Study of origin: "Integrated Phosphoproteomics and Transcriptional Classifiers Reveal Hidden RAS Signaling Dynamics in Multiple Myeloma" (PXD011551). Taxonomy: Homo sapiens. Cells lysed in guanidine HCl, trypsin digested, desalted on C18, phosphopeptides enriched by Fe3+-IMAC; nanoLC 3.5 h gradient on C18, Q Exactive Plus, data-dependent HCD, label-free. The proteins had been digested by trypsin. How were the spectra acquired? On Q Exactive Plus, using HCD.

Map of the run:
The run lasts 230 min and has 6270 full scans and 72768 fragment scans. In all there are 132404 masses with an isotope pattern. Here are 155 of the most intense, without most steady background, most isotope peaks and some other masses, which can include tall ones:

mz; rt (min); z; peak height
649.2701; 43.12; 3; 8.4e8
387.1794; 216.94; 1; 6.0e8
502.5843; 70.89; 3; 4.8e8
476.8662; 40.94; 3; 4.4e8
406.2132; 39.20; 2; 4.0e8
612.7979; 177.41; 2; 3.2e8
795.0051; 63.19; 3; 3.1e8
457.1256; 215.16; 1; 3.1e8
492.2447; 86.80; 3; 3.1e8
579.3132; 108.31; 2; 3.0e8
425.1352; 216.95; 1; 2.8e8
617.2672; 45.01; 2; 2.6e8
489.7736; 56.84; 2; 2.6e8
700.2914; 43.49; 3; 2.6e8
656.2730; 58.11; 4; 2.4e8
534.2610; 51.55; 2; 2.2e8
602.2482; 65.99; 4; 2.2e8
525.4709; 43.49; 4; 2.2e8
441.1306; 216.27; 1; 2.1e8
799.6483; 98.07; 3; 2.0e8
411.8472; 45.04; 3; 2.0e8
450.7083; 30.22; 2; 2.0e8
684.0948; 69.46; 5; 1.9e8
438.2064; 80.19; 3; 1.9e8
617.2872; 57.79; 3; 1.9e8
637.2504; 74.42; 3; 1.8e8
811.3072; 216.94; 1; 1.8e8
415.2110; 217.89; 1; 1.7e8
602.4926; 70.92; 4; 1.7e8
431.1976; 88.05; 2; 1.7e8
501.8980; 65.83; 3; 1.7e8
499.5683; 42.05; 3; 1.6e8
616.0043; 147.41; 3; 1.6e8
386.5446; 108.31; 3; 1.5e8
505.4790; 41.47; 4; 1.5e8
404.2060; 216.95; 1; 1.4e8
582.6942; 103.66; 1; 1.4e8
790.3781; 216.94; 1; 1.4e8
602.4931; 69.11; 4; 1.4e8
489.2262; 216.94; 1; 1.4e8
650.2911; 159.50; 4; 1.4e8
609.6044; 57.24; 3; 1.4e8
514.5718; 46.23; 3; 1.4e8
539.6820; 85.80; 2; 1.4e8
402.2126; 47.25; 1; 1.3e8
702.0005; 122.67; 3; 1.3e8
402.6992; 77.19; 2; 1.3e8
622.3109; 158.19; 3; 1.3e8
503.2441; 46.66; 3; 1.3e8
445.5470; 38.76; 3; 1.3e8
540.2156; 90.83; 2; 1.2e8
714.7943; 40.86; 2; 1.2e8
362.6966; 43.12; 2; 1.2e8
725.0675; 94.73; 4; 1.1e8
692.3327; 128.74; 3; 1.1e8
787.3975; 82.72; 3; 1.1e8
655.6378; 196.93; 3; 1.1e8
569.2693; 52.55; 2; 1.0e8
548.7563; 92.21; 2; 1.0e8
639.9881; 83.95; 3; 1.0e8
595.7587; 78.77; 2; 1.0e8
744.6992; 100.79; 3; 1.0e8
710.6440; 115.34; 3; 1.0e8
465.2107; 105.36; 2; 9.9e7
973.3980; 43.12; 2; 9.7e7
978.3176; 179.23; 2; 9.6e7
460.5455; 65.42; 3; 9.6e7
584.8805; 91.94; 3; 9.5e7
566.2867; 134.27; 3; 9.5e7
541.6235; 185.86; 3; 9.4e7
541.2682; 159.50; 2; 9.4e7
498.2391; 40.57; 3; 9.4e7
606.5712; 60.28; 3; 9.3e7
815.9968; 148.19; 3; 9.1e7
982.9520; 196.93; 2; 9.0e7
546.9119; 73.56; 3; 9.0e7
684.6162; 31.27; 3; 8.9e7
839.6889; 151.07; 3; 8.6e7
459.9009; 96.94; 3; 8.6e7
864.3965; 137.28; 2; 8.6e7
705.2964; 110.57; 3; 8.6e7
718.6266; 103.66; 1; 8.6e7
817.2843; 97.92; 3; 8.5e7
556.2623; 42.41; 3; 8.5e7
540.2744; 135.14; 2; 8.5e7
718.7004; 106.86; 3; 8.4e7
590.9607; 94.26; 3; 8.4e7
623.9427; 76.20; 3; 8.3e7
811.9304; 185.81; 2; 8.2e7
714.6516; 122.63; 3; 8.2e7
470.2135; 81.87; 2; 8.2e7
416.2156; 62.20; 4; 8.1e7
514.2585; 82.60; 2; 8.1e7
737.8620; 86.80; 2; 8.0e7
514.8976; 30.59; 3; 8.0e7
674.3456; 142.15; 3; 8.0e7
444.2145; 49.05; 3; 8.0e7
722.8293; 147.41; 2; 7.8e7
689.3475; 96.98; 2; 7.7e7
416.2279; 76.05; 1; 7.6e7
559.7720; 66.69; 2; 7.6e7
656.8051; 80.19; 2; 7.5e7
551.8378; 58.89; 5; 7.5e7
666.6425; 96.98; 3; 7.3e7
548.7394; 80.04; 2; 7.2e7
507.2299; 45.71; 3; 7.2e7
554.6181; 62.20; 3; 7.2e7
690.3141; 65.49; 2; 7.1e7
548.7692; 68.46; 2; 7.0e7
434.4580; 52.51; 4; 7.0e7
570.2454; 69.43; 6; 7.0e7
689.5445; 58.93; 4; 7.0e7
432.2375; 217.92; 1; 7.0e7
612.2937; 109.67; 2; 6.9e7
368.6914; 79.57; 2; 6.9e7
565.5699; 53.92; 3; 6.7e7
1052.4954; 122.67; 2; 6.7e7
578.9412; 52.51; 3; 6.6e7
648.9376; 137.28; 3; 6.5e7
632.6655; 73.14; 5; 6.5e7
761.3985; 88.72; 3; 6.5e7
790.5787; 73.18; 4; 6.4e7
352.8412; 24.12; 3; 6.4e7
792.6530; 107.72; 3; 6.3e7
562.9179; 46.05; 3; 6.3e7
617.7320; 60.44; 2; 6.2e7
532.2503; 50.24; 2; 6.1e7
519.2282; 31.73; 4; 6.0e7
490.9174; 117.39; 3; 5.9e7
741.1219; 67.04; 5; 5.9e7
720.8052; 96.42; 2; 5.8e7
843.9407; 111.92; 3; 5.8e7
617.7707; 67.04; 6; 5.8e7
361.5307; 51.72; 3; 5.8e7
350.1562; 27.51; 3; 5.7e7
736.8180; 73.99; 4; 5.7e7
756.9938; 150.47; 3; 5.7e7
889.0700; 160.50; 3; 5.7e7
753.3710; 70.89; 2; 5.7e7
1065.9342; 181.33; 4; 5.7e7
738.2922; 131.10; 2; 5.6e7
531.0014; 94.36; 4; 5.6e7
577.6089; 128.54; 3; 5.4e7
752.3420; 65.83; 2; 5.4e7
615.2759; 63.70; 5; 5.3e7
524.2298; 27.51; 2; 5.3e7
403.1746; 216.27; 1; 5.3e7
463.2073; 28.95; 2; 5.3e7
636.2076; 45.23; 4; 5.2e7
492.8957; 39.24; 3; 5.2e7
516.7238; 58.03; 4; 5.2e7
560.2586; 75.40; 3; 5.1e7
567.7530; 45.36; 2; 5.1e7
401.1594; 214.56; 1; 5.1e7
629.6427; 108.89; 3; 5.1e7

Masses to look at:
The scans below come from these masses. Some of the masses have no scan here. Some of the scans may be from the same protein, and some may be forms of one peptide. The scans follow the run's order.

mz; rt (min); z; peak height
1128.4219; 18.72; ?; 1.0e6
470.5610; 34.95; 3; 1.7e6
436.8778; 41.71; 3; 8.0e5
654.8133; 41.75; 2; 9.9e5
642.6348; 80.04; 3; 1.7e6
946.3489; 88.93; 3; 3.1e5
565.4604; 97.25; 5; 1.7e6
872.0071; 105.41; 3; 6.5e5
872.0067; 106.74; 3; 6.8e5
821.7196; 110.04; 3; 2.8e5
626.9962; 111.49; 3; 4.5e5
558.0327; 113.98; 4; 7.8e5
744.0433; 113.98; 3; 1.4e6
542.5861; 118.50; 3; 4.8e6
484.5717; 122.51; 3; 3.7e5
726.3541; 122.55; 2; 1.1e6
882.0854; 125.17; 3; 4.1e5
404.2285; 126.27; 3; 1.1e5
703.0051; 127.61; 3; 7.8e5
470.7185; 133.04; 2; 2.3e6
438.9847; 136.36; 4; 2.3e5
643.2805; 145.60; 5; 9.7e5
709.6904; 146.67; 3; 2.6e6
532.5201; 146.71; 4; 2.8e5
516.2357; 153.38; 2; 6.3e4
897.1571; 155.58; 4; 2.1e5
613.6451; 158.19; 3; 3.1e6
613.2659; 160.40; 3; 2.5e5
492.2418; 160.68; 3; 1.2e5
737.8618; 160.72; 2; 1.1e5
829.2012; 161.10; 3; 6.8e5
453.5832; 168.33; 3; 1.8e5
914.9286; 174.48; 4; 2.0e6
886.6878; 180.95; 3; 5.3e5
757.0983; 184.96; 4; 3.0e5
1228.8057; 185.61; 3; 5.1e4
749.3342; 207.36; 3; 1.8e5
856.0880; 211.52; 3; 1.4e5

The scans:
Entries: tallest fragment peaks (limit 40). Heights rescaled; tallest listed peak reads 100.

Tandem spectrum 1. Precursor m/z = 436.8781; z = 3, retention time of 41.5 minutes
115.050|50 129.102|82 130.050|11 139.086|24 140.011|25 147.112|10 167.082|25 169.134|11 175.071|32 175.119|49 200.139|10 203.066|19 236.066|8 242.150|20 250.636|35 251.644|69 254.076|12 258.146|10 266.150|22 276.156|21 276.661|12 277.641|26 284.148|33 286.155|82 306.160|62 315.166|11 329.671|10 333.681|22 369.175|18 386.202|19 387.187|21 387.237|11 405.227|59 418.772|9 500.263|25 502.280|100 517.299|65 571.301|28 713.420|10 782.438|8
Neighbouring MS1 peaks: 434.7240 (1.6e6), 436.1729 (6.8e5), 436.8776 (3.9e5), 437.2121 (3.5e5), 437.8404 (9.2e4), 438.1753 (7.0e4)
Peak assignments: 115.050 is b(2), 129.102 is y(1)-H2O, 147.112 is y(1), 250.636 is y(4)-NH3++, 258.146 is y(2)-H2O, 276.156 is y(2), 315.166 is int. DAK, 386.202 is y(3)-H2O, 387.187 is y(3)-NH3, 517.299 is y(4), 713.420 is y(6), 782.438 is y(7)-H3PO4
Matches:
- GGDAKS(+79.97)PVLQEK (confident, 99%)
From: Zinc finger protein 316 (ZNF316, A6NFI3)

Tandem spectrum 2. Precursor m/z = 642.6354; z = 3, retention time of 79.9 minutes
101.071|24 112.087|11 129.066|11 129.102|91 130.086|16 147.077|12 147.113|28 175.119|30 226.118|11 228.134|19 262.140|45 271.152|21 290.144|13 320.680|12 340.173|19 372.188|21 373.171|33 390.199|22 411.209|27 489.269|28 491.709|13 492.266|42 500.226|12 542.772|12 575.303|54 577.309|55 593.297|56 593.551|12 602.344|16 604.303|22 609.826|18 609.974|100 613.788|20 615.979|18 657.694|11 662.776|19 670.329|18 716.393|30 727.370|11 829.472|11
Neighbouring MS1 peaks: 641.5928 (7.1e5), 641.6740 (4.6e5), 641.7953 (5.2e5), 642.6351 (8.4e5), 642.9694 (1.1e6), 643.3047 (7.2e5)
Peak assignments: 101.071 is Imm-Q, 112.087 is Imm-R-NH3, 129.102 is y(1)-H2O, 130.086 is y(1)-NH3, 147.113 is y(1), 228.134 is int. NL, 262.140 is y(2), 271.152 is b(2), 340.173 is b(3)-H3PO4, 372.188 is y(3)-H2O, 373.171 is y(3)-NH3, 390.199 is y(3), 411.209 is b(4)-H3PO4, 489.269 is y(4), 500.226 is b(9)-H3PO4++, 602.344 is y(5), 609.974 is precursor-H3PO4+++, 613.788 is b(11)-H3PO4++, 662.776 is b(11)++, 670.329 is b(12)-H3PO4++, 716.393 is y(6), 829.472 is y(7)
Matches:
- RNS(+79.97)AKGC(+57.02)ENLNIVQDK (confident, 99%)
From: FMR1-interacting protein NUFIP2 (NUFIP2, Q7Z417)

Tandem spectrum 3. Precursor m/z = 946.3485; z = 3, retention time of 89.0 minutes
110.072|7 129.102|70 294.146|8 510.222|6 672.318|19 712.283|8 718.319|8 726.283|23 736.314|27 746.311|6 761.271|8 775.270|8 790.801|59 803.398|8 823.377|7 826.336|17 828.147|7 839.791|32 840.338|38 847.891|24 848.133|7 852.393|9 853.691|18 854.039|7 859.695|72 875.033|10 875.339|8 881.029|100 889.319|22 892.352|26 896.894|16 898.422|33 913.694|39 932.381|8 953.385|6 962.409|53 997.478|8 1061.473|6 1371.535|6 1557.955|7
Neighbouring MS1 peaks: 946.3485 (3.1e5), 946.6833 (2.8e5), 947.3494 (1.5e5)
Peak assignments: 110.072 is Imm-H, 129.102 is y(1)-H2O, 294.146 is y(2), 510.222 is y(4), 672.318 is y(6)-CH4SO, 736.314 is y(6), 746.311 is b(6), 775.270 is b(13)-H3PO4++, 839.791 is b(14)-H3PO4++, 889.319 is b(15)-H3PO4++, 913.694 is precursor-H3PO4+++, 932.381 is b(8), 962.409 is y(8), 997.478 is y(9)-CH4SO, 1061.473 is y(9)
Matches:
- RC(+57.02)QTAEADS(+79.97)ES(+79.97)DHEVPEPESEM(+15.99)K (probable, 90%)
From: Condensin complex subunit 3 (NCAPG, Q9BPX3)

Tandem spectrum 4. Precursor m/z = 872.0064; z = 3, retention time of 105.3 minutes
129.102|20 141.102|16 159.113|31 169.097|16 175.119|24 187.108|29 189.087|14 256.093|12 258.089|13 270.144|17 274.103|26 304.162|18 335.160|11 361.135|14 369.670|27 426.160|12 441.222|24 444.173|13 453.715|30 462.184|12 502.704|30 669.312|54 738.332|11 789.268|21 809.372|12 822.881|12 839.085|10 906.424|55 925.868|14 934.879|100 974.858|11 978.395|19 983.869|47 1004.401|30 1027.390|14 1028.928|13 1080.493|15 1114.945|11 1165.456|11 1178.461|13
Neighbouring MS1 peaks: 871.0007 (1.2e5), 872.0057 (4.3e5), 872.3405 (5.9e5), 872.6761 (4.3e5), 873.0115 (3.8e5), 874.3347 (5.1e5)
Peak assignments: 159.113 is a(2), 169.097 is b(2)-H2O, 175.119 is y(1), 187.108 is b(2), 189.087 is int. ST, 256.093 is int. TGD-H2O, 258.089 is int. PC(+57.02), 270.144 is b(3)-H2O, 274.103 is int. TGD, 304.162 is y(2), 335.160 is y(5)++, 361.135 is int. STGD, 369.670 is y(6)-H3PO4++, 441.222 is y(3), 453.715 is y(8)-H3PO4++, 502.704 is y(8)++, 669.312 is y(5), 738.332 is y(6)-H3PO4, 809.372 is y(7)-H3PO4, 906.424 is y(8)-H3PO4, 934.879 is y(17)-H3PO4++, 974.858 is y(17)-H2O++, 978.395 is y(18)-H3PO4++, 983.869 is y(17)++, 1004.401 is y(8), 1027.390 is y(18)++, 1028.928 is y(19)-H3PO4++, 1080.493 is y(10)-H3PO4, 1114.945 is y(21)-H3PO4++, 1165.456 is y(22)-H3PO4++, 1178.461 is y(10)
Matches:
- VSTGDTSPC(+57.02)GTEEDSSPAS(+79.97)PMHER (confident, 99%)
From: Uncharacterized protein KIAA0930 (KIAA0930, Q6ICG6)

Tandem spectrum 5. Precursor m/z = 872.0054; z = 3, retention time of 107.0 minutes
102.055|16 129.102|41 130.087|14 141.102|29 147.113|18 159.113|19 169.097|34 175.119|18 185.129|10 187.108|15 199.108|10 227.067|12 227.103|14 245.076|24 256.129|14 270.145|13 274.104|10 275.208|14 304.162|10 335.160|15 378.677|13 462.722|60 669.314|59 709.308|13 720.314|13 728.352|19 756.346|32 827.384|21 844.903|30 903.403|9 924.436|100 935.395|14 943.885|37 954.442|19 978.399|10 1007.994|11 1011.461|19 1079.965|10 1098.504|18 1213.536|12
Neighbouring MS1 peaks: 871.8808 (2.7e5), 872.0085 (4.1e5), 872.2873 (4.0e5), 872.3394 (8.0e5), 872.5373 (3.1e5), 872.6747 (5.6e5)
Same precursor as scan 4, but 2 min later. A modification may sit on another residue here, which would move the fragments between the two sites. The peaks in common include that scan's b(2), y(1), y(2), y(5) and y(5)++.
Peak assignments: 102.055 is Imm-E, 159.113 is a(2), 169.097 is b(2)-H2O, 175.119 is y(1), 187.108 is b(2), 227.067 is int. ED-H2O, 245.076 is int. ED, 256.129 is int. SPA, 270.145 is b(3)-H2O, 274.104 is int. TGD, 304.162 is y(2), 335.160 is y(5)++, 378.677 is y(6)++, 462.722 is y(8)++, 669.314 is y(5), 756.346 is y(6), 827.384 is y(7), 924.436 is y(8), 943.885 is y(17)++, 978.399 is y(18)-H3PO4++, 1011.461 is y(9), 1098.504 is y(10), 1213.536 is y(11)
Matches:
- VSTGDTS(+79.97)PC(+57.02)GTEEDSSPASPMHER (confident, 98%)
From: Uncharacterized protein KIAA0930 (KIAA0930, Q6ICG6)

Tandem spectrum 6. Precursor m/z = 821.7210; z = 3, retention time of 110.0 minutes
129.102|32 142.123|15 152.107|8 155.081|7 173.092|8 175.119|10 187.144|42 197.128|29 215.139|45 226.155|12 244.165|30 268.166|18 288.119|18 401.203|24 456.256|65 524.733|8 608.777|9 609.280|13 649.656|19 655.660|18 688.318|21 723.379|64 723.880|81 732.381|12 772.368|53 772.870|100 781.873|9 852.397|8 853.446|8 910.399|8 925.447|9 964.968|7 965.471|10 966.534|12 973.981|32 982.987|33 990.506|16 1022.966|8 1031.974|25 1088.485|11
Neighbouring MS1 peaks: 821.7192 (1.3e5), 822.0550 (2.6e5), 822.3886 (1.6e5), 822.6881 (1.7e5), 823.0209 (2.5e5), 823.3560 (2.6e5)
Peak assignments: 129.102 is y(1)-H2O, 187.144 is a(2), 197.128 is b(2)-H2O, 215.139 is b(2), 226.155 is y(2)-H2O, 244.165 is y(2), 268.166 is b(3)-H2O, 288.119 is int. TAD, 401.203 is b(4), 853.446 is y(7), 966.534 is y(8), 982.987 is y(19)-H3PO4++, 1022.966 is y(19)-H2O++, 1031.974 is y(19)++
Matches:
- LTADPGGSSETSS(+79.97)QVLENHTKPK (unlikely, 20%)
- LTADPGGSSETS(+79.97)SQVLENHTKPK (unlikely, 15%)
- LTADPGGSS(+79.97)ETSSQVLENHTKPK (unlikely, 10%)
- LTADPGGS(+79.97)SETSSQVLENHTKPK (unlikely, 10%)
Positional isomers that this scan does not fully resolve.
From: DNA repair protein complementing XP-C cells (XPC, Q01831), if the peptide is right

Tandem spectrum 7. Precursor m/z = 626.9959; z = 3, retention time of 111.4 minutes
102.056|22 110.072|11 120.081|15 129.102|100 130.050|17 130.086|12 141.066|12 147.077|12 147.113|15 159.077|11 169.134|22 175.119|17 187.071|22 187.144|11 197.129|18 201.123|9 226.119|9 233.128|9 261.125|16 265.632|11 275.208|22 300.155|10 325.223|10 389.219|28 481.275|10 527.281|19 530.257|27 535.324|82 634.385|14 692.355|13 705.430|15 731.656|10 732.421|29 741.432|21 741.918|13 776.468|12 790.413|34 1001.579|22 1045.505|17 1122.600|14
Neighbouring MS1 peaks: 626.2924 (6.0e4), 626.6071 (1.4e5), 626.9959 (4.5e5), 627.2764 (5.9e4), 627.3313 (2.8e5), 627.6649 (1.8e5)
Peak assignments: 129.102 is y(1)-H2O, 130.086 is y(1)-NH3, 147.113 is y(1), 159.077 is a(2), 187.071 is b(2), 275.208 is y(2), 300.155 is b(3), 325.223 is int. PVK, 389.219 is int. PYK, 527.281 is y(14)+++, 535.324 is y(4), 692.355 is y(12)++, 705.430 is y(6), 741.432 is y(14)-H3PO4++, 776.468 is y(7), 790.413 is y(14)++, 1001.579 is y(9)
Matches:
- ADIPVKSS(+79.97)PQAAVPYKK (likely, 80%)
- ADIPVKS(+79.97)SPQAAVPYKK (unlikely, 20%)
Positional isomers that this scan does not fully resolve.
From: Activity-dependent neuroprotector homeobox protein (ADNP, Q9H2P0)

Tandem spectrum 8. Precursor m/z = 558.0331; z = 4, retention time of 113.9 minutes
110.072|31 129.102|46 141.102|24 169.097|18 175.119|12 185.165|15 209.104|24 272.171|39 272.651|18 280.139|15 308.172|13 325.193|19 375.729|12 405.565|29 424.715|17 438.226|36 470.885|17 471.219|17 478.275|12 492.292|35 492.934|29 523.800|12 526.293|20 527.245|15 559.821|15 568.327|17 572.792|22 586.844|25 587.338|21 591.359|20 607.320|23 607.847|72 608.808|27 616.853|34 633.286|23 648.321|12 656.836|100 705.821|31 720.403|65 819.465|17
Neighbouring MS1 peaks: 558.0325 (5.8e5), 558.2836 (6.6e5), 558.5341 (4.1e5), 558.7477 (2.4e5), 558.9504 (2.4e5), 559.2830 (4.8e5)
Peak assignments: 110.072 is Imm-H, 141.102 is int. PA-CO, 169.097 is int. PA, 175.119 is y(1), 185.165 is a(2), 209.104 is int. AH, 272.171 is y(2), 280.139 is int. AHA, 308.172 is int. VAH, 375.729 is y(6)-H3PO4++, 424.715 is y(6)++, 470.885 is y(11)+++, 471.219 is y(11)+++ isotope, 492.292 is b(5), 572.792 is y(9)-H3PO4++, 591.359 is b(6), 607.847 is b(12)++, 656.836 is y(11)-H3PO4++, 705.821 is y(11)++, 720.403 is b(7), 819.465 is b(8)
Matches:
- IVAHAVEVPAVQS(+79.97)PRRS(+79.97)PR (confident, 99%)
From: Sororin (CDCA5, Q96FF9)

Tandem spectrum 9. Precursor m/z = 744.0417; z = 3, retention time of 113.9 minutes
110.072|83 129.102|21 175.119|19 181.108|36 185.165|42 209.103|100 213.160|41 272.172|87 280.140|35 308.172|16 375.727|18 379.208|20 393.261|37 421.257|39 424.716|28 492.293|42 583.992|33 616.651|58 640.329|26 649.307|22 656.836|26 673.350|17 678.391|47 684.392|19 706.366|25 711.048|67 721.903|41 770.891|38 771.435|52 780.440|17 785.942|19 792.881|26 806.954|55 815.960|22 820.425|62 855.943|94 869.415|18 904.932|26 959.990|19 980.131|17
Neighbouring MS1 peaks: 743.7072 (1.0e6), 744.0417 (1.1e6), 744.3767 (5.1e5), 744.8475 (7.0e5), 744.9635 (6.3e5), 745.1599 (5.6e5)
Peak assignments: 110.072 is Imm-H, 175.119 is y(1), 181.108 is int. AH-CO, 185.165 is a(2), 209.103 is int. AH, 213.160 is b(2), 272.172 is y(2), 280.140 is int. AHA, 308.172 is int. VAH, 375.727 is y(6)-H3PO4++, 379.208 is int. VAHA, 393.261 is a(4), 421.257 is b(4), 424.716 is y(6)++, 492.293 is b(5), 649.307 is y(16)+++, 656.836 is y(11)-H3PO4++, 706.366 is y(12)-H3PO4++, 711.048 is precursor-H3PO4+++, 770.891 is y(13)-H3PO4++, 820.425 is y(14)-H3PO4++, 855.943 is y(15)-H3PO4++, 869.415 is y(14)++, 904.932 is y(15)++, 959.990 is y(17)-H3PO4++
Matches:
- IVAHAVEVPAVQS(+79.97)PRRS(+79.97)PR as its M+1 isotope (confident, 99%)
From: Sororin (CDCA5, Q96FF9)

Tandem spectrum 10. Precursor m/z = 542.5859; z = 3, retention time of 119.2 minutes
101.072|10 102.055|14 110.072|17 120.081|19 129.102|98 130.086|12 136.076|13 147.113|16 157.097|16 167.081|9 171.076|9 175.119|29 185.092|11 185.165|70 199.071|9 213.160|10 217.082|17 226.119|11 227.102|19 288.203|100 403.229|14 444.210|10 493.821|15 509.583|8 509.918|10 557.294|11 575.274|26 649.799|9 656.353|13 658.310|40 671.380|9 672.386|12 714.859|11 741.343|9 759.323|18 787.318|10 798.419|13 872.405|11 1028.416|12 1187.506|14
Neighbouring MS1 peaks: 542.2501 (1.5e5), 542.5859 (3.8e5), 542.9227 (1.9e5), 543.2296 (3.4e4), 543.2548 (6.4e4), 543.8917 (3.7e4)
Peak assignments: 102.055 is Imm-E, 175.119 is y(1), 185.165 is a(2), 213.160 is b(2), 288.203 is y(2), 403.229 is y(3), 444.210 is int. KDEA, 509.918 is precursor-H3PO4+++, 575.274 is y(5), 656.353 is b(6), 658.310 is y(12)-H3PO4++, 714.859 is y(13)-H3PO4++, 759.323 is y(7)-H3PO4, 872.405 is y(8)-H3PO4, 1187.506 is y(11)-H3PO4
Matches:
- VIKDEALS(+79.97)DGDDLR (confident, 99%)
From: DNA repair protein complementing XP-C cells (XPC, Q01831)

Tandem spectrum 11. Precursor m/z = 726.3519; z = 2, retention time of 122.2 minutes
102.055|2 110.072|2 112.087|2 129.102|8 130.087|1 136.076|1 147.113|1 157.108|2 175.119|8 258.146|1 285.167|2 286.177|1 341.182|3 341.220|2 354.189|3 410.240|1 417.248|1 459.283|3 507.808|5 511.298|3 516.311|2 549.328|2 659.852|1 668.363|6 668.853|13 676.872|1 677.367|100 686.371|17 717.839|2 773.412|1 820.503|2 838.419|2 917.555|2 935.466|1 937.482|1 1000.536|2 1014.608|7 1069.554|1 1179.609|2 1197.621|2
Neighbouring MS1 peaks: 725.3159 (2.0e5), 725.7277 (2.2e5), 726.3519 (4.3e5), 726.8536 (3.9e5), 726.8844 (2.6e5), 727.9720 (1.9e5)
Peak assignments: 102.055 is Imm-E, 112.087 is Imm-R-NH3, 157.108 is y(1)-H2O, 175.119 is y(1), 285.167 is b(2), 354.189 is b(3)-H3PO4, 417.248 is y(3), 516.311 is y(4), 677.367 is precursor-H3PO4++, 717.839 is precursor-NH3++, 773.412 is y(6), 838.419 is b(7)-H3PO4, 937.482 is b(8)-H3PO4, 1000.536 is y(8), 1069.554 is y(9)-H3PO4, 1179.609 is b(10)-H3PO4, 1197.621 is y(10)-H3PO4
Matches:
- RQS(+79.97)NLQEVLER (confident, 99%)
From: Centriole and centriolar satellite protein OFD1 (OFD1, O75665)

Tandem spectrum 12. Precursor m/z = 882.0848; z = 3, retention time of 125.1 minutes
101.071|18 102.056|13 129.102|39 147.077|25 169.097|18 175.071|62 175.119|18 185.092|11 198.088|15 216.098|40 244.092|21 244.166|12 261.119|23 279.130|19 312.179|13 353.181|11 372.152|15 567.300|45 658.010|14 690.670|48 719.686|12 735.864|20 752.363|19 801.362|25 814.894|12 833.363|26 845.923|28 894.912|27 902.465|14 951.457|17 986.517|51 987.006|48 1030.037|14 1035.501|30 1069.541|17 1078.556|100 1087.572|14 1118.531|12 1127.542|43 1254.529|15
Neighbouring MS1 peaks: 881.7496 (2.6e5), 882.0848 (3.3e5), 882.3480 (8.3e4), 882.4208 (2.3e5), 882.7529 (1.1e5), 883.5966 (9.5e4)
Peak assignments: 101.071 is Imm-Q, 147.077 is a(2), 169.097 is int. PA, 175.071 is b(2), 175.119 is y(1), 185.092 is int. PS, 198.088 is int. SQ-H2O, 216.098 is int. SQ, 244.092 is b(3)-H2O, 353.181 is int. PSPA, 372.152 is b(4)-H2O, 567.300 is y(5), 735.864 is y(13)++, 814.894 is y(15)++, 845.923 is y(16)-H3PO4++, 894.912 is y(16)++, 902.465 is y(17)-H3PO4++, 951.457 is y(17)++, 986.517 is y(19)-H3PO4++, 1030.037 is y(20)-H3PO4++, 1035.501 is y(19)++, 1078.556 is y(21)-H3PO4++, 1118.531 is y(21)-H2O++, 1127.542 is y(21)++
Matches:
- SSSQPSPAIC(+57.02)SAPATLTPRS(+79.97)PHASR as its M+1 isotope (likely, 65%)
- SSSQPSPAIC(+57.02)SAPATLT(+79.97)PRSPHASR as its M+1 isotope (unlikely, 15%)
- SSSQPSPAIC(+57.02)SAPAT(+79.97)LTPRSPHASR as its M+1 isotope (unlikely, 5%)
Positional isomers that this scan does not fully resolve.
From: Adrenocortical dysplasia protein homolog (ACD, Q96AP0)

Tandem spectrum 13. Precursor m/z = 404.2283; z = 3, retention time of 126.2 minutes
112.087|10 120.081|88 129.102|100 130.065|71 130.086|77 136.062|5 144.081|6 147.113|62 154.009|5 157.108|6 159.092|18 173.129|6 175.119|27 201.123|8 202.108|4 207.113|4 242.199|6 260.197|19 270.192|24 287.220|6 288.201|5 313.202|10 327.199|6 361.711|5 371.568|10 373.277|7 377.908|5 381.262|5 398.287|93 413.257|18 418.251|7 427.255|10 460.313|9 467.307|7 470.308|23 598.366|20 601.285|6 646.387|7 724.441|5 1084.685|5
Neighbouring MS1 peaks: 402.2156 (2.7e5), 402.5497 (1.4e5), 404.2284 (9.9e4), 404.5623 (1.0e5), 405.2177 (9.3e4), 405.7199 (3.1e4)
Peak assignments: 112.087 is Imm-R-NH3, 129.102 is y(1)-H2O, 130.086 is y(1)-NH3, 147.113 is y(1), 159.092 is Imm-W, 173.129 is int. SL-CO, 201.123 is int. SL, 242.199 is a(2), 260.197 is y(2), 270.192 is b(2), 327.199 is b(5)-H3PO4++, 371.568 is precursor-H3PO4+++, 373.277 is y(3), 381.262 is b(3)-NH3, 398.287 is b(3), 427.255 is b(7)-H3PO4++, 460.313 is y(4), 467.307 is b(4)-H3PO4, 646.387 is y(5)
Matches:
- RLKS(+79.97)WSLIK (confident, 98%)
From: Isoform 2 of Proline-rich protein 3 (PRR3, P79522-2) (or a close relative)

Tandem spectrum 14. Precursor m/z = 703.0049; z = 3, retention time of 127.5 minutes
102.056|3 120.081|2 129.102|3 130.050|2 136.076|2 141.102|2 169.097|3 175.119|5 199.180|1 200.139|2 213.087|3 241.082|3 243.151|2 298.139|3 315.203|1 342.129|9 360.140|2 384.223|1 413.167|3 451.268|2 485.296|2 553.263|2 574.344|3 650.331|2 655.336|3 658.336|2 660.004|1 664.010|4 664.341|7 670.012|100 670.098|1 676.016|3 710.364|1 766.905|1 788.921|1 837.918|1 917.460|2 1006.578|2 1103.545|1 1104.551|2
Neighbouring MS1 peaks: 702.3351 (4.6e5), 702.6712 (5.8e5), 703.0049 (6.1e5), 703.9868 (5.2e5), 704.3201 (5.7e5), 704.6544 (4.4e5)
Peak assignments: 102.056 is Imm-E, 136.076 is Imm-Y, 175.119 is y(1), 243.151 is y(4)++, 485.296 is y(4), 670.012 is precursor-H3PO4+++, 710.364 is y(14)++, 766.905 is y(15)++, 917.460 is b(18)-H3PO4++
Matches:
- S(+79.97)YSRLETLGSASTSTPGRR as its M+1 isotope (unlikely, 35%)
- SYS(+79.97)RLETLGSASTSTPGRR as its M+1 isotope (unlikely, 20%)
Positional isomers that this scan does not fully resolve.
From: Sororin (CDCA5, Q96FF9), if the peptide is right

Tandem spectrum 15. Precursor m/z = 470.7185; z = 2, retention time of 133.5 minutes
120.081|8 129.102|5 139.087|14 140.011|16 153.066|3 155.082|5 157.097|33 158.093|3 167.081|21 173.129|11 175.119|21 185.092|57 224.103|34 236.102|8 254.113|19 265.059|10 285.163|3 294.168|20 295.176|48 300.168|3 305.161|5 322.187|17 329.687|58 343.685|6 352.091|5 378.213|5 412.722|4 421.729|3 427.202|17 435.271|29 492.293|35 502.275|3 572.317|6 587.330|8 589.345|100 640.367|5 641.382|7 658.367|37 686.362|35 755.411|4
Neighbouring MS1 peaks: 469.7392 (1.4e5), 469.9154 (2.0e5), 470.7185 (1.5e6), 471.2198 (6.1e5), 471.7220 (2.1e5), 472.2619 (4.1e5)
Peak assignments: 120.081 is Imm-F, 155.082 is int. PG, 157.097 is a(2), 158.093 is y(1)-NH3, 167.081 is b(2)-H2O, 175.119 is y(1), 185.092 is b(2), 254.113 is b(3)-H3PO4, 265.059 is int. PS(+79.97), 295.176 is y(5)++, 305.161 is y(2)-NH3, 322.187 is y(2), 329.687 is y(6)-H3PO4++, 352.091 is b(3), 378.213 is y(7)-H3PO4++, 421.729 is precursor-H3PO4++, 427.202 is y(7)++, 435.271 is y(3), 492.293 is y(4), 572.317 is y(5)-NH3, 589.345 is y(5), 658.367 is y(6)-H3PO4
Matches:
- SPS(+79.97)PGLFR (confident, 99%)
From: Claspin (CLSPN, Q9HAW4)

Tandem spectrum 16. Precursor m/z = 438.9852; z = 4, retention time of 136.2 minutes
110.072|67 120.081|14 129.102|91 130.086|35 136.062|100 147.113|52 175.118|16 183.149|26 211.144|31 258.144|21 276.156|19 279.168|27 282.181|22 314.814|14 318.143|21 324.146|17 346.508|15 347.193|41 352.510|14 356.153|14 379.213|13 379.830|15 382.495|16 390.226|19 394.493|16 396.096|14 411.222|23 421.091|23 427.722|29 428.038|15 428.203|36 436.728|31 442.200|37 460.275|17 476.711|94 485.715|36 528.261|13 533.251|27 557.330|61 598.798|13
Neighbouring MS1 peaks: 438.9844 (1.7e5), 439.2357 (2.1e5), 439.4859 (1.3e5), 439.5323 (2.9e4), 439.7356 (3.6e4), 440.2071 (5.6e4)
Peak assignments: 110.072 is Imm-H, 129.102 is y(1)-H2O, 130.086 is y(1)-NH3, 147.113 is y(1), 183.149 is int. LP-CO, 211.144 is int. LP, 258.144 is y(2)-H2O, 276.156 is y(2), 279.168 is y(5)++, 282.181 is int. PLA, 324.146 is b(8)+++, 347.193 is y(3), 411.222 is int. PLAE, 436.728 is b(8)-H3PO4++, 442.200 is b(7)++, 460.275 is y(4), 476.711 is b(8)-H2O++, 485.715 is b(8)++, 533.251 is b(9)-H2O++, 557.330 is y(5), 598.798 is b(10)++
Matches:
- HRS(+79.97)LTAHSLLPLAEK (possible, 55%)
- HRSLT(+79.97)AHSLLPLAEK (possible, 40%)
Positional isomers that this scan does not fully resolve.
From: Ras GTPase-activating-like protein IQGAP3 (IQGAP3, Q86VI3)

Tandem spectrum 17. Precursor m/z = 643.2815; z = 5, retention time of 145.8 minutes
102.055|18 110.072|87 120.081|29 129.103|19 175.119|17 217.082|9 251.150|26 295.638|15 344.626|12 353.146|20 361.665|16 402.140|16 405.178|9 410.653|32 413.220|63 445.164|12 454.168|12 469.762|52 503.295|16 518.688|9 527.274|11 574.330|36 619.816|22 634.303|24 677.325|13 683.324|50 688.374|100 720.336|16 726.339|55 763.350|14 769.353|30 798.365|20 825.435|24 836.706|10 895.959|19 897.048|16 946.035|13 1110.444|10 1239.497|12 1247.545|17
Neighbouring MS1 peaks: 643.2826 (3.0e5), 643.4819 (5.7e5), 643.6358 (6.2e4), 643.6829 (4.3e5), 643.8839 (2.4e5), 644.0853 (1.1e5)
Peak assignments: 102.055 is Imm-E, 110.072 is Imm-H, 120.081 is Imm-F, 175.119 is y(1), 217.082 is b(3)++, 251.150 is int. LH, 344.626 is b(6)-NH3++, 361.665 is b(7)-H3PO4++, 402.140 is b(7)-NH3++, 405.178 is b(8)-H3PO4++, 410.653 is b(7)++, 413.220 is y(7)++, 445.164 is b(8)-H2O++, 454.168 is b(8)++, 469.762 is y(8)++, 503.295 is y(4), 518.688 is b(9)++, 527.274 is y(9)++, 574.330 is y(5), 619.816 is y(12)++, 634.303 is y(17)+++, 677.325 is y(13)++, 683.324 is y(18)+++, 688.374 is y(6), 726.339 is y(19)+++, 769.353 is y(20)+++, 798.365 is y(21)+++, 825.435 is y(7), 836.706 is y(22)+++
Matches:
- KS(+79.97)HSANDSEEFFREDDGGADLHNATNLR (possible, 55%)
- KSHS(+79.97)ANDSEEFFREDDGGADLHNATNLR (unlikely, 35%)
Positional isomers that this scan does not fully resolve.
From: Uncharacterized protein KIAA0930 (KIAA0930, Q6ICG6)

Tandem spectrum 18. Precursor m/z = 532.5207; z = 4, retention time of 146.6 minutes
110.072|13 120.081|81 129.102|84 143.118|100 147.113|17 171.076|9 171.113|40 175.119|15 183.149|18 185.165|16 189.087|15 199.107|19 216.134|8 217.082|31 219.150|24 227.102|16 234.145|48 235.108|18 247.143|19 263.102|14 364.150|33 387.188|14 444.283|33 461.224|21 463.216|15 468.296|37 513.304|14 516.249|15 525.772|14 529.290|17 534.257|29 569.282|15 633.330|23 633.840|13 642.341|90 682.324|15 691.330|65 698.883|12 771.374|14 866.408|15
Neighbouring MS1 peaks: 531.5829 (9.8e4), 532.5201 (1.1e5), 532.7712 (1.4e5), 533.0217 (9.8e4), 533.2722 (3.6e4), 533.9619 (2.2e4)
Peak assignments: 120.081 is Imm-F, 129.102 is y(1)-H2O, 143.118 is a(2), 147.113 is y(1), 171.113 is b(2), 189.087 is int. TD-CO, 199.107 is int. PE-CO, 216.134 is y(2)-H2O, 217.082 is int. TD, 219.150 is int. FV-CO, 227.102 is int. PE, 234.145 is y(2), 235.108 is int. DF-CO, 247.143 is int. FV, 263.102 is int. DF, 364.150 is int. TDF, 387.188 is b(4), 444.283 is y(4), 461.224 is y(11)+++, 463.216 is int. VTDF, 513.304 is y(5)-H3PO4, 516.249 is b(5)-H2O, 529.290 is y(9)-H3PO4++, 534.257 is b(5), 569.282 is y(9)-H2O++, 633.330 is b(6), 642.341 is y(11)-H3PO4++, 682.324 is y(11)-H2O++, 691.330 is y(11)++, 698.883 is y(12)-H3PO4++
Matches:
- AVTDFVIPEC(+57.02)QKKS(+79.97)PISK (confident, 99%)
From: Mis18-binding protein 1 (MIS18BP1, Q6P0N0)

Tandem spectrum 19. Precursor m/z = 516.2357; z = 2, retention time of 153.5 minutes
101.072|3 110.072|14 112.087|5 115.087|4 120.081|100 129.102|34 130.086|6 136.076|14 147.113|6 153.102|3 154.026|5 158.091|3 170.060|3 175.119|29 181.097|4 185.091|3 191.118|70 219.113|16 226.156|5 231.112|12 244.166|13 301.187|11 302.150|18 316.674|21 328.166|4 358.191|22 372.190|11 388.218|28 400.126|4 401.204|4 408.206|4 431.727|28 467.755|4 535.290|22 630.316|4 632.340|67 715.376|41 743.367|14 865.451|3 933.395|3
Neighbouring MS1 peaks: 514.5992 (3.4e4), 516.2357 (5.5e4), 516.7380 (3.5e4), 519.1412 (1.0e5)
Peak assignments: 120.081 is Imm-F, 129.102 is y(1)-H2O, 130.086 is y(1)-NH3, 147.113 is y(1), 191.118 is a(2), 219.113 is b(2), 226.156 is y(2)-H2O, 244.166 is y(2), 301.187 is y(3), 302.150 is b(3)-H3PO4, 316.674 is y(6)++, 358.191 is y(7)-H3PO4++, 388.218 is y(4), 400.126 is b(3), 431.727 is y(8)-H3PO4++, 535.290 is y(5), 632.340 is y(6), 715.376 is y(7)-H3PO4
Matches:
- AFT(+79.97)PFSGPK (confident, 99%)
From: Xaa-Pro dipeptidase (PEPD, P12955)

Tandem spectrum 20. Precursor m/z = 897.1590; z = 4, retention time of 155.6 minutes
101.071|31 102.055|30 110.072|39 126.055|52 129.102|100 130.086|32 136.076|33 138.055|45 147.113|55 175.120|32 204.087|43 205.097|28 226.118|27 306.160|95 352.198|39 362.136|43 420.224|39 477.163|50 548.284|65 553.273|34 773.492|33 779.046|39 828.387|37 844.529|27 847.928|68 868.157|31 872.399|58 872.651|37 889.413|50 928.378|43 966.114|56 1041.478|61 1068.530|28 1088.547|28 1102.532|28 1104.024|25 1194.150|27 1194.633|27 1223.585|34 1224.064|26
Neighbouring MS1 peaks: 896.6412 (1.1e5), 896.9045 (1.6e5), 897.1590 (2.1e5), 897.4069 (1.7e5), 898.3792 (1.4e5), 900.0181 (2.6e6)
Peak assignments: 101.071 is Imm-Q, 102.055 is Imm-E, 110.072 is Imm-H, 129.102 is y(1)-H2O, 130.086 is y(1)-NH3, 147.113 is y(1), 352.198 is b(3), 773.492 is y(7), 844.529 is y(8), 872.399 is precursor-H3PO4++++, 872.651 is precursor-H3PO4++++ isotope, 928.378 is b(8), 1041.478 is b(9), 1223.585 is y(22)-H3PO4++
Matches:
- TLHC(+57.02)EGTEINSDDEQES(+79.97)KEVEETATAKNVLK as its M+1 isotope (unlikely, 25%)
- TLHC(+57.02)EGTEINS(+79.97)DDEQESKEVEETATAKNVLK as its M+1 isotope (unlikely, 25%)
- TLHC(+57.02)EGTEINSDDEQESKEVEET(+79.97)ATAKNVLK as its M+1 isotope (unlikely, 10%)
Positional isomers that this scan does not fully resolve.
From: Condensin complex subunit 3 (NCAPG, Q9BPX3), if the peptide is right

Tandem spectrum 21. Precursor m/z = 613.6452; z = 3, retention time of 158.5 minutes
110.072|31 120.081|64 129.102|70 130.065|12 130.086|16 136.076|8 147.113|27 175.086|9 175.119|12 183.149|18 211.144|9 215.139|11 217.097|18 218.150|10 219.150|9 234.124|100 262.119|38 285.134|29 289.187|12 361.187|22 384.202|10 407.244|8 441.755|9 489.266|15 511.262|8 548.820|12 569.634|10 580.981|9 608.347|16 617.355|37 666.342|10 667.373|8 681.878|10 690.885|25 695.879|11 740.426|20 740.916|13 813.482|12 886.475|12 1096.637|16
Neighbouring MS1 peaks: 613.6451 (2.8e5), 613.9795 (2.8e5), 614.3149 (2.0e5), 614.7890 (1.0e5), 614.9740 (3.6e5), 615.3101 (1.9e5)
Peak assignments: 110.072 is Imm-H, 120.081 is Imm-F, 129.102 is y(1)-H2O, 130.086 is y(1)-NH3, 147.113 is y(1), 215.139 is int. TL, 218.150 is y(2), 234.124 is a(2), 262.119 is b(2), 285.134 is int. FH, 289.187 is y(3), 361.187 is b(3), 384.202 is int. VFH, 407.244 is y(8)++, 441.755 is y(9)-H3PO4++, 489.266 is y(5), 548.820 is y(11)-H3PO4++, 580.981 is precursor-H3PO4+++, 617.355 is y(6), 666.342 is y(12)++, 690.885 is y(13)-H3PO4++, 740.426 is y(14)-H3PO4++, 813.482 is y(8), 1096.637 is y(11)-H3PO4
Matches:
- NFVFHTLS(+79.97)PVKAEAAK (confident, 98%)
From: Claspin (CLSPN, Q9HAW4)

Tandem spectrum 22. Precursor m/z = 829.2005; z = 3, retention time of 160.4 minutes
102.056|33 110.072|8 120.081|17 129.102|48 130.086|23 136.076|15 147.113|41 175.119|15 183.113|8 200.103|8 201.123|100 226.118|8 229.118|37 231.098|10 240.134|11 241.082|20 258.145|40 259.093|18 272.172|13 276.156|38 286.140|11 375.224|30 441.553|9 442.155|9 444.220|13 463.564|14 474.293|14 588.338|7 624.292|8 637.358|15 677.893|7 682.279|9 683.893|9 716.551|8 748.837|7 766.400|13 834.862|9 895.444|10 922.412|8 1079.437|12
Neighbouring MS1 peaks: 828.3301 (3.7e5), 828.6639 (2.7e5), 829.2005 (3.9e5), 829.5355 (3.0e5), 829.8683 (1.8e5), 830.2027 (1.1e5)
Peak assignments: -
Matches: no reliable match

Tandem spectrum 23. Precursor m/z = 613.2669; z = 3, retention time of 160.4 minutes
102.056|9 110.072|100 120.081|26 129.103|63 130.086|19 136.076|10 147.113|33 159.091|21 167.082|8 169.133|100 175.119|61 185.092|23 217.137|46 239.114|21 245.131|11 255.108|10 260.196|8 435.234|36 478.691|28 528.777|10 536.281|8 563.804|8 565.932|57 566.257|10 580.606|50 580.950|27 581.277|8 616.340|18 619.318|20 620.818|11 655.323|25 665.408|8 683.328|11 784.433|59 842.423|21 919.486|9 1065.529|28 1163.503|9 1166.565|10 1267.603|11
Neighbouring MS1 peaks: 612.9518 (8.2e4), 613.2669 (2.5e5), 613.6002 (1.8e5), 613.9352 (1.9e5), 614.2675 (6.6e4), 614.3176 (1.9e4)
Peak assignments: 102.056 is Imm-E, 110.072 is Imm-H, 175.119 is y(1), 478.691 is b(9)-H3PO4++, 580.606 is precursor-H3PO4+++, 616.340 is y(5), 784.433 is y(7), 1065.529 is y(10)-H3PO4, 1163.503 is y(10)
Matches:
- AALHTT(+79.97)PDS(+79.97)PAAQLER (likely, 65%)
- AALHT(+79.97)TPDS(+79.97)PAAQLER (unlikely, 20%)
Positional isomers that this scan does not fully resolve.
From: Zinc finger protein 316 (ZNF316, A6NFI3)

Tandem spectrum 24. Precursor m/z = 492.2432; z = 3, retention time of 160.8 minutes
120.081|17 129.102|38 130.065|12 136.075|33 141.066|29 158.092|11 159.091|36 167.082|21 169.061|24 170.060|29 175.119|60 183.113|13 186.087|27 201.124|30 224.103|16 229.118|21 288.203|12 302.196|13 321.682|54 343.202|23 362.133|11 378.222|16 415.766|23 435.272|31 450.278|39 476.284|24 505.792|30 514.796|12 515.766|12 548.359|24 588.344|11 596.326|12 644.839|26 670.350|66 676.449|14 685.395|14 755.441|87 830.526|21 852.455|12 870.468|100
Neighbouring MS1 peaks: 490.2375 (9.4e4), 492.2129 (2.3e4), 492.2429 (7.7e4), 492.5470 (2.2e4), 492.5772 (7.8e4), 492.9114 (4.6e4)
Peak assignments: 120.081 is Imm-F, 136.075 is Imm-Y, 158.092 is a(2), 169.061 is b(2)-NH3, 175.119 is y(1), 186.087 is b(2), 288.203 is y(2), 415.766 is y(7)++, 435.272 is y(3), 450.278 is y(8)-H3PO4++, 514.796 is y(9)-H3PO4++, 548.359 is y(4), 596.326 is y(10)-H3PO4++, 676.449 is y(5), 830.526 is y(7)
Matches:
- ANYES(+79.97)PGKIFLR (confident, 99%)
From: Mis18-binding protein 1 (MIS18BP1, Q6P0N0)

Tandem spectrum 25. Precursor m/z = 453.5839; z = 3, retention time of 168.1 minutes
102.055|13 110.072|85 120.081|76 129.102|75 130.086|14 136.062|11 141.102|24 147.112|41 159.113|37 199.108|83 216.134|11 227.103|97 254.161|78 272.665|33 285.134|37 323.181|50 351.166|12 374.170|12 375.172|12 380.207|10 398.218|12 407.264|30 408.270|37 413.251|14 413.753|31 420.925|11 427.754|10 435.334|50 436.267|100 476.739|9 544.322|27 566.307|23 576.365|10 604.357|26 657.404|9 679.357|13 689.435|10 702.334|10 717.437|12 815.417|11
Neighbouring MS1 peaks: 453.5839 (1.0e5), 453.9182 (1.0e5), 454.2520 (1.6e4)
Peak assignments: 110.072 is Imm-H, 120.081 is Imm-F, 129.102 is y(1)-H2O, 130.086 is y(1)-NH3, 147.112 is y(1), 254.161 is b(2), 272.665 is y(4)++, 285.134 is int. HF, 323.181 is b(3)-H3PO4, 398.218 is int. LHF, 407.264 is y(3), 413.251 is y(7)++, 420.925 is precursor-H3PO4+++, 427.754 is b(8)-H3PO4++, 436.267 is b(4)-H3PO4, 476.739 is b(8)++, 544.322 is y(4), 566.307 is int. PALHF, 604.357 is b(6)-H3PO4, 657.404 is y(5), 702.334 is b(6), 717.437 is b(7)-H3PO4, 815.417 is b(7)
Matches:
- RPS(+79.97)LPALHFIK (confident, 99%)
From: Isoform IB of Tyrosine-protein kinase ABL1 (ABL1, P00519-2)

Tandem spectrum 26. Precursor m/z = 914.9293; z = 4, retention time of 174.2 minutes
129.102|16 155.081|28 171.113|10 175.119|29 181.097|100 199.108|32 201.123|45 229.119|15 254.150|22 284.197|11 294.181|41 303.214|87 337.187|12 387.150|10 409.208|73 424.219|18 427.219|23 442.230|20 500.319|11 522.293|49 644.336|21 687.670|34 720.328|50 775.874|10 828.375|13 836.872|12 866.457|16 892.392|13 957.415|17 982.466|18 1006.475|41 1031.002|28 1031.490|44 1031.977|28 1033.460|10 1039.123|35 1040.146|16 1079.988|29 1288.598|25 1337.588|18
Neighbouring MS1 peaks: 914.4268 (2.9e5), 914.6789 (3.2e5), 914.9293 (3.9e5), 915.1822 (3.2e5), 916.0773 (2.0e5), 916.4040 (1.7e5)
Peak assignments: -
Matches: none found

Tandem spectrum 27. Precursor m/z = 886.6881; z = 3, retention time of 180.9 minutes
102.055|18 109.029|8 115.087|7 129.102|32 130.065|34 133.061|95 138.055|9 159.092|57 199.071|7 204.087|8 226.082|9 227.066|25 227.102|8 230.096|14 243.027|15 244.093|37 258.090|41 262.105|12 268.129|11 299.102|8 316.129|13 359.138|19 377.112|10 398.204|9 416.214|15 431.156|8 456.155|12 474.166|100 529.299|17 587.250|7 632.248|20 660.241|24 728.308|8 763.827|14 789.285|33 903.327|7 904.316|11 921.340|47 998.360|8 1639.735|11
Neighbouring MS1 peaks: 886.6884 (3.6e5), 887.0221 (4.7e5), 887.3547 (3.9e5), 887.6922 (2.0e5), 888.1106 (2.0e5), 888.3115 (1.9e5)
Peak assignments: 102.055 is Imm-E, 133.061 is y(1), 159.092 is Imm-W, 244.093 is y(2)-H2O, 262.105 is y(2), 359.138 is int. PC(+57.02)T, 377.112 is int. C(+57.02)TD, 416.214 is int. KEAS, 431.156 is y(3)-NH3, 474.166 is int. PC(+57.02)TD, 529.299 is b(5), 660.241 is int. PC(+57.02)TDW, 728.308 is b(13)-H3PO4++, 763.827 is b(14)-H3PO4++, 789.285 is int. PC(+57.02)TDWE, 903.327 is y(7)-H2O, 904.316 is y(7)-NH3, 921.340 is y(7), 1639.735 is b(15)-H3PO4
Matches:
- IKEASPES(+79.97)EDEEEALPC(+57.02)TDWEN (probable, 85%)
From: Junction-mediating and -regulatory protein (JMY, Q8N9B5)

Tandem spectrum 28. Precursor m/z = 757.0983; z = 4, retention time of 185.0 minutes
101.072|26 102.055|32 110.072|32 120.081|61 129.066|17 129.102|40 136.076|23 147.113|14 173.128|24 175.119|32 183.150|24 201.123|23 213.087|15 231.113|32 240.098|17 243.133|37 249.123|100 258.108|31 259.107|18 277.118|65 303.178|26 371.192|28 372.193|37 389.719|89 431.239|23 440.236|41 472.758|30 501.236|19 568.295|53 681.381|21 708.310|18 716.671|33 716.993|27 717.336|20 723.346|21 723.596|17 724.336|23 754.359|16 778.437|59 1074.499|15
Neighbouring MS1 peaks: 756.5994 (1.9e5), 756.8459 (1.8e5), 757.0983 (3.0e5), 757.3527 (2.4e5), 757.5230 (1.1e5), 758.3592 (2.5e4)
Peak assignments: 101.072 is Imm-Q, 102.055 is a(1), 110.072 is Imm-H, 120.081 is Imm-F, 175.119 is y(1), 240.098 is int. EQ-H2O, 243.133 is int. LE, 249.123 is a(2), 258.108 is int. EQ, 259.107 is b(2)-H2O, 277.118 is b(2), 303.178 is y(2), 371.192 is int. LEQ, 372.193 is b(3)-H2O, 389.719 is y(6)++, 431.239 is y(7)-H3PO4++, 440.236 is y(3), 501.236 is b(4)-H2O, 568.295 is y(4), 681.381 is y(5), 724.336 is y(23)++++, 778.437 is y(6)
Matches:
- EFLEQLPKDDHDDFFSTT(+79.97)PLQHQR as its M+2 isotope (likely, 75%)
- EFLEQLPKDDHDDFFS(+79.97)TTPLQHQR as its M+2 isotope (unlikely, 15%)
Positional isomers that this scan does not fully resolve.
From: Mis18-binding protein 1 (MIS18BP1, Q6P0N0)

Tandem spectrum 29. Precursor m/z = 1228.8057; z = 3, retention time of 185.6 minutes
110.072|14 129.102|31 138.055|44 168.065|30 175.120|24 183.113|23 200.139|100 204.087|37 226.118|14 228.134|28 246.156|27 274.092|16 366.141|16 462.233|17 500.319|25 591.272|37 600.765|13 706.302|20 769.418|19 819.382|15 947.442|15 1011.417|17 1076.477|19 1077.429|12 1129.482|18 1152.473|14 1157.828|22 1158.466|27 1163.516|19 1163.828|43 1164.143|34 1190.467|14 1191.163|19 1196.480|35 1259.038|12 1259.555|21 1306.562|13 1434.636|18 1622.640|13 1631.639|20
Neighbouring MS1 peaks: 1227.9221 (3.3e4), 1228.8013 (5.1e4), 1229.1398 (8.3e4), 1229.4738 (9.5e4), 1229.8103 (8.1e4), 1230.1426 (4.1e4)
Peak assignments: 110.072 is Imm-H, 175.120 is y(1), 200.139 is a(2), 228.134 is b(2), 246.156 is y(2), 462.233 is y(4), 591.272 is y(5), 706.302 is y(6), 819.382 is y(7), 947.442 is y(8), 1076.477 is y(9), 1259.038 is y(21)-H3PO4++, 1306.562 is y(11), 1434.636 is y(12), 1622.640 is y(27)-H3PO4++
Matches:
- NIDDAS(+79.97)QMDLFHRDS(+79.97)DDDQTEEQLDESEAR (probable, 90%)
From: Claspin (CLSPN, Q9HAW4)

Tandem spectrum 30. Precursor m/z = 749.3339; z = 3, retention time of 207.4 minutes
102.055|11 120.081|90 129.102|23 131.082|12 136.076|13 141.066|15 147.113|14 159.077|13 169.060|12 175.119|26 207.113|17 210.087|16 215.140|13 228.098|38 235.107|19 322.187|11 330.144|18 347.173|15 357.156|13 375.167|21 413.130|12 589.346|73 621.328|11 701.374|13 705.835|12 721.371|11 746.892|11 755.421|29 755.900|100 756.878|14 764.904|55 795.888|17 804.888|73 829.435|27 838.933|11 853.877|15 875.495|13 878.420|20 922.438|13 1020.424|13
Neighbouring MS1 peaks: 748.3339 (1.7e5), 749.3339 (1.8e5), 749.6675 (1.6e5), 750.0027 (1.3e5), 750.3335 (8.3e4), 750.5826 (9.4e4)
Against scan 15, the neutral mass is about 1305.56 Da heavier. Recurring here: scan 15's y(1), y(2) and y(5).
Peak assignments: 120.081 is Imm-F, 131.082 is a(2), 141.066 is b(2)-H2O, 159.077 is b(2), 175.119 is y(1), 207.113 is int. SF-CO, 228.098 is b(3)-H2O, 235.107 is int. SF, 322.187 is y(2), 375.167 is b(4)-H2O, 589.346 is y(5), 705.835 is y(13)-H3PO4++, 755.421 is y(7)-H3PO4, 804.888 is y(15)-H3PO4++, 853.877 is y(15)++, 878.420 is y(16)-H3PO4++
Matches:
- GTSFFPTAGGFRS(+79.97)PS(+79.97)PGLFR (probable, 90%)
From: Claspin (CLSPN, Q9HAW4)

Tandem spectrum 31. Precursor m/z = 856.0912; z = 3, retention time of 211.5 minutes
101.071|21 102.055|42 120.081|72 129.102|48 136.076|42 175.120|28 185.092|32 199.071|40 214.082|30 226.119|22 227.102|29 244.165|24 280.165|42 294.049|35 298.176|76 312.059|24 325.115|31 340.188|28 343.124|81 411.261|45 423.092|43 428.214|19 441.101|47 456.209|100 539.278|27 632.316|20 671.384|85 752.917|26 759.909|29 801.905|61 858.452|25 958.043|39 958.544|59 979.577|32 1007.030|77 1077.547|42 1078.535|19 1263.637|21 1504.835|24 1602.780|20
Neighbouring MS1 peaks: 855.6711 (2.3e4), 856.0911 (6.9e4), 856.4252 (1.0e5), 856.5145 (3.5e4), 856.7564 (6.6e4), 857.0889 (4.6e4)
Peak assignments: 102.055 is Imm-E, 175.120 is y(1), 185.092 is int. PS, 214.082 is b(3)-H3PO4, 227.102 is int. PE, 280.165 is int. LPS-H2O, 294.049 is b(3)-H2O, 298.176 is int. LPS, 312.059 is b(3), 340.188 is int. ELP, 343.124 is b(4)-H3PO4, 411.261 is int. LPSI, 423.092 is b(4)-H2O, 441.101 is b(4), 456.209 is b(5)-H3PO4, 539.278 is y(10)++, 632.316 is y(11)++, 671.384 is y(7), 752.917 is y(14)-H3PO4++, 801.905 is y(14)++, 858.452 is y(15)++, 958.043 is y(18)-H3PO4++, 958.544 is y(18)-H3PO4++ isotope, 979.577 is y(10)-H3PO4, 1007.030 is y(18)++, 1077.547 is y(10), 1263.637 is y(11), 1504.835 is y(14)-H3PO4
Matches:
- SGS(+79.97)ELPSILPEIWPKT(+79.97)PSAAAVR (possible, 45%)
- S(+79.97)GSELPSILPEIWPKT(+79.97)PSAAAVR (possible, 40%)
Positional isomers that this scan does not fully resolve.
From: Sororin (CDCA5, Q96FF9)

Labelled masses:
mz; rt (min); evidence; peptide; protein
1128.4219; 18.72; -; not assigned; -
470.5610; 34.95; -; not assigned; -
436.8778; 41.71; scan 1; GGDAKS(+79.97)PVLQEK; ZNF316
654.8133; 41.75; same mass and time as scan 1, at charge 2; GGDAKS(+79.97)PVLQEK; ZNF316
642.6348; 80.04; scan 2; RNS(+79.97)AKGC(+57.02)ENLNIVQDK; NUFIP2
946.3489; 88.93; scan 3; RC(+57.02)QTAEADS(+79.97)ES(+79.97)DHEVPEPESEM(+15.99)K; NCAPG
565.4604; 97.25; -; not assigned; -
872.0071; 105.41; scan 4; VSTGDTSPC(+57.02)GTEEDSSPAS(+79.97)PMHER; KIAA0930
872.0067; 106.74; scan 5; VSTGDTS(+79.97)PC(+57.02)GTEEDSSPASPMHER; KIAA0930
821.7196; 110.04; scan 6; LTADPGGSSETSS(+79.97)QVLENHTKPK (only a guess); XPC, if the peptide is right
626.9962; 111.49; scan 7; ADIPVKSS(+79.97)PQAAVPYKK (site uncertain); ADNP
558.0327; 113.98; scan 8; IVAHAVEVPAVQS(+79.97)PRRS(+79.97)PR; CDCA5
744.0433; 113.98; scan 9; IVAHAVEVPAVQS(+79.97)PRRS(+79.97)PR as its M+1 isotope; CDCA5
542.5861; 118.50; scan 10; VIKDEALS(+79.97)DGDDLR; XPC
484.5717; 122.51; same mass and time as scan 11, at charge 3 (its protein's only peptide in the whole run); RQS(+79.97)NLQEVLER; OFD1 (rests on one peptide)
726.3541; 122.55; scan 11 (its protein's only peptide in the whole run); RQS(+79.97)NLQEVLER; OFD1 (rests on one peptide)
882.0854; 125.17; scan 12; SSSQPSPAIC(+57.02)SAPATLTPRS(+79.97)PHASR as its M+1 isotope (site uncertain); ACD
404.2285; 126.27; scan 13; RLKS(+79.97)WSLIK; PRR3 (or a close relative)
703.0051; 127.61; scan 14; S(+79.97)YSRLETLGSASTSTPGRR as its M+1 isotope (only a guess); CDCA5, if the peptide is right
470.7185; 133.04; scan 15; SPS(+79.97)PGLFR; CLSPN
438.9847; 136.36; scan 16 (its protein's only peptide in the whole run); HRS(+79.97)LTAHSLLPLAEK (site uncertain); IQGAP3 (rests on one peptide)
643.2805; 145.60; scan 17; KS(+79.97)HSANDSEEFFREDDGGADLHNATNLR (site uncertain); KIAA0930
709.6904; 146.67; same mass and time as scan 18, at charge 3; AVTDFVIPEC(+57.02)QKKS(+79.97)PISK; MIS18BP1
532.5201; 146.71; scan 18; AVTDFVIPEC(+57.02)QKKS(+79.97)PISK; MIS18BP1
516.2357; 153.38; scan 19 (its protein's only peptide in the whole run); AFT(+79.97)PFSGPK; PEPD (rests on one peptide)
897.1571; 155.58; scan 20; TLHC(+57.02)EGTEINSDDEQES(+79.97)KEVEETATAKNVLK as its M+1 isotope (only a guess); NCAPG, if the peptide is right
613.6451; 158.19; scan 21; NFVFHTLS(+79.97)PVKAEAAK; CLSPN
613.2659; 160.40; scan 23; AALHTT(+79.97)PDS(+79.97)PAAQLER (site uncertain); ZNF316
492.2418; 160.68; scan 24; ANYES(+79.97)PGKIFLR; MIS18BP1
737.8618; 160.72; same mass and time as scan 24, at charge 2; ANYES(+79.97)PGKIFLR; MIS18BP1
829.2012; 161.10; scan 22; not assigned; -
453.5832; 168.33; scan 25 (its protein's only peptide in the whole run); RPS(+79.97)LPALHFIK; ABL1 (rests on one peptide)
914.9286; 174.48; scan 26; not assigned; -
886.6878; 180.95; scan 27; IKEASPES(+79.97)EDEEEALPC(+57.02)TDWEN; JMY
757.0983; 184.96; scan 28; EFLEQLPKDDHDDFFSTT(+79.97)PLQHQR as its M+2 isotope (site uncertain); MIS18BP1
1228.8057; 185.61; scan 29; NIDDAS(+79.97)QMDLFHRDS(+79.97)DDDQTEEQLDESEAR; CLSPN
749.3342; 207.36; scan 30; GTSFFPTAGGFRS(+79.97)PS(+79.97)PGLFR; CLSPN
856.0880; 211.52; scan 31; SGS(+79.97)ELPSILPEIWPKT(+79.97)PSAAAVR (site uncertain); CDCA5

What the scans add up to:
- Scans 1 and 23: 2 peptides of Zinc finger protein 316 (ZNF316, A6NFI3). These scans cover residues 2-17 and 107-118 of its 1004 residues.
- Scans 4, 5 and 17: 2 peptides of Uncharacterized protein KIAA0930 (KIAA0930, Q6ICG6). These scans cover residues 261-284 and 321-348 of its 404 residues.
- Scans 8, 9 and 31: 2 peptides of Sororin (CDCA5, Q96FF9). These scans cover residues 33-55 and 63-81 of its 252 residues. Scan 14 may belong here too.
- Scans 15, 21, 29 and 30: 4 peptides of Claspin (CLSPN, Q9HAW4). These scans cover residues 796-815, 1142-1171 and 1282-1297 of its 1339 residues.
- Scans 18, 24 and 28: 3 peptides of Mis18-binding protein 1 (MIS18BP1, Q6P0N0). These scans cover residues 106-117, 677-694 and 976-999 of its 1132 residues.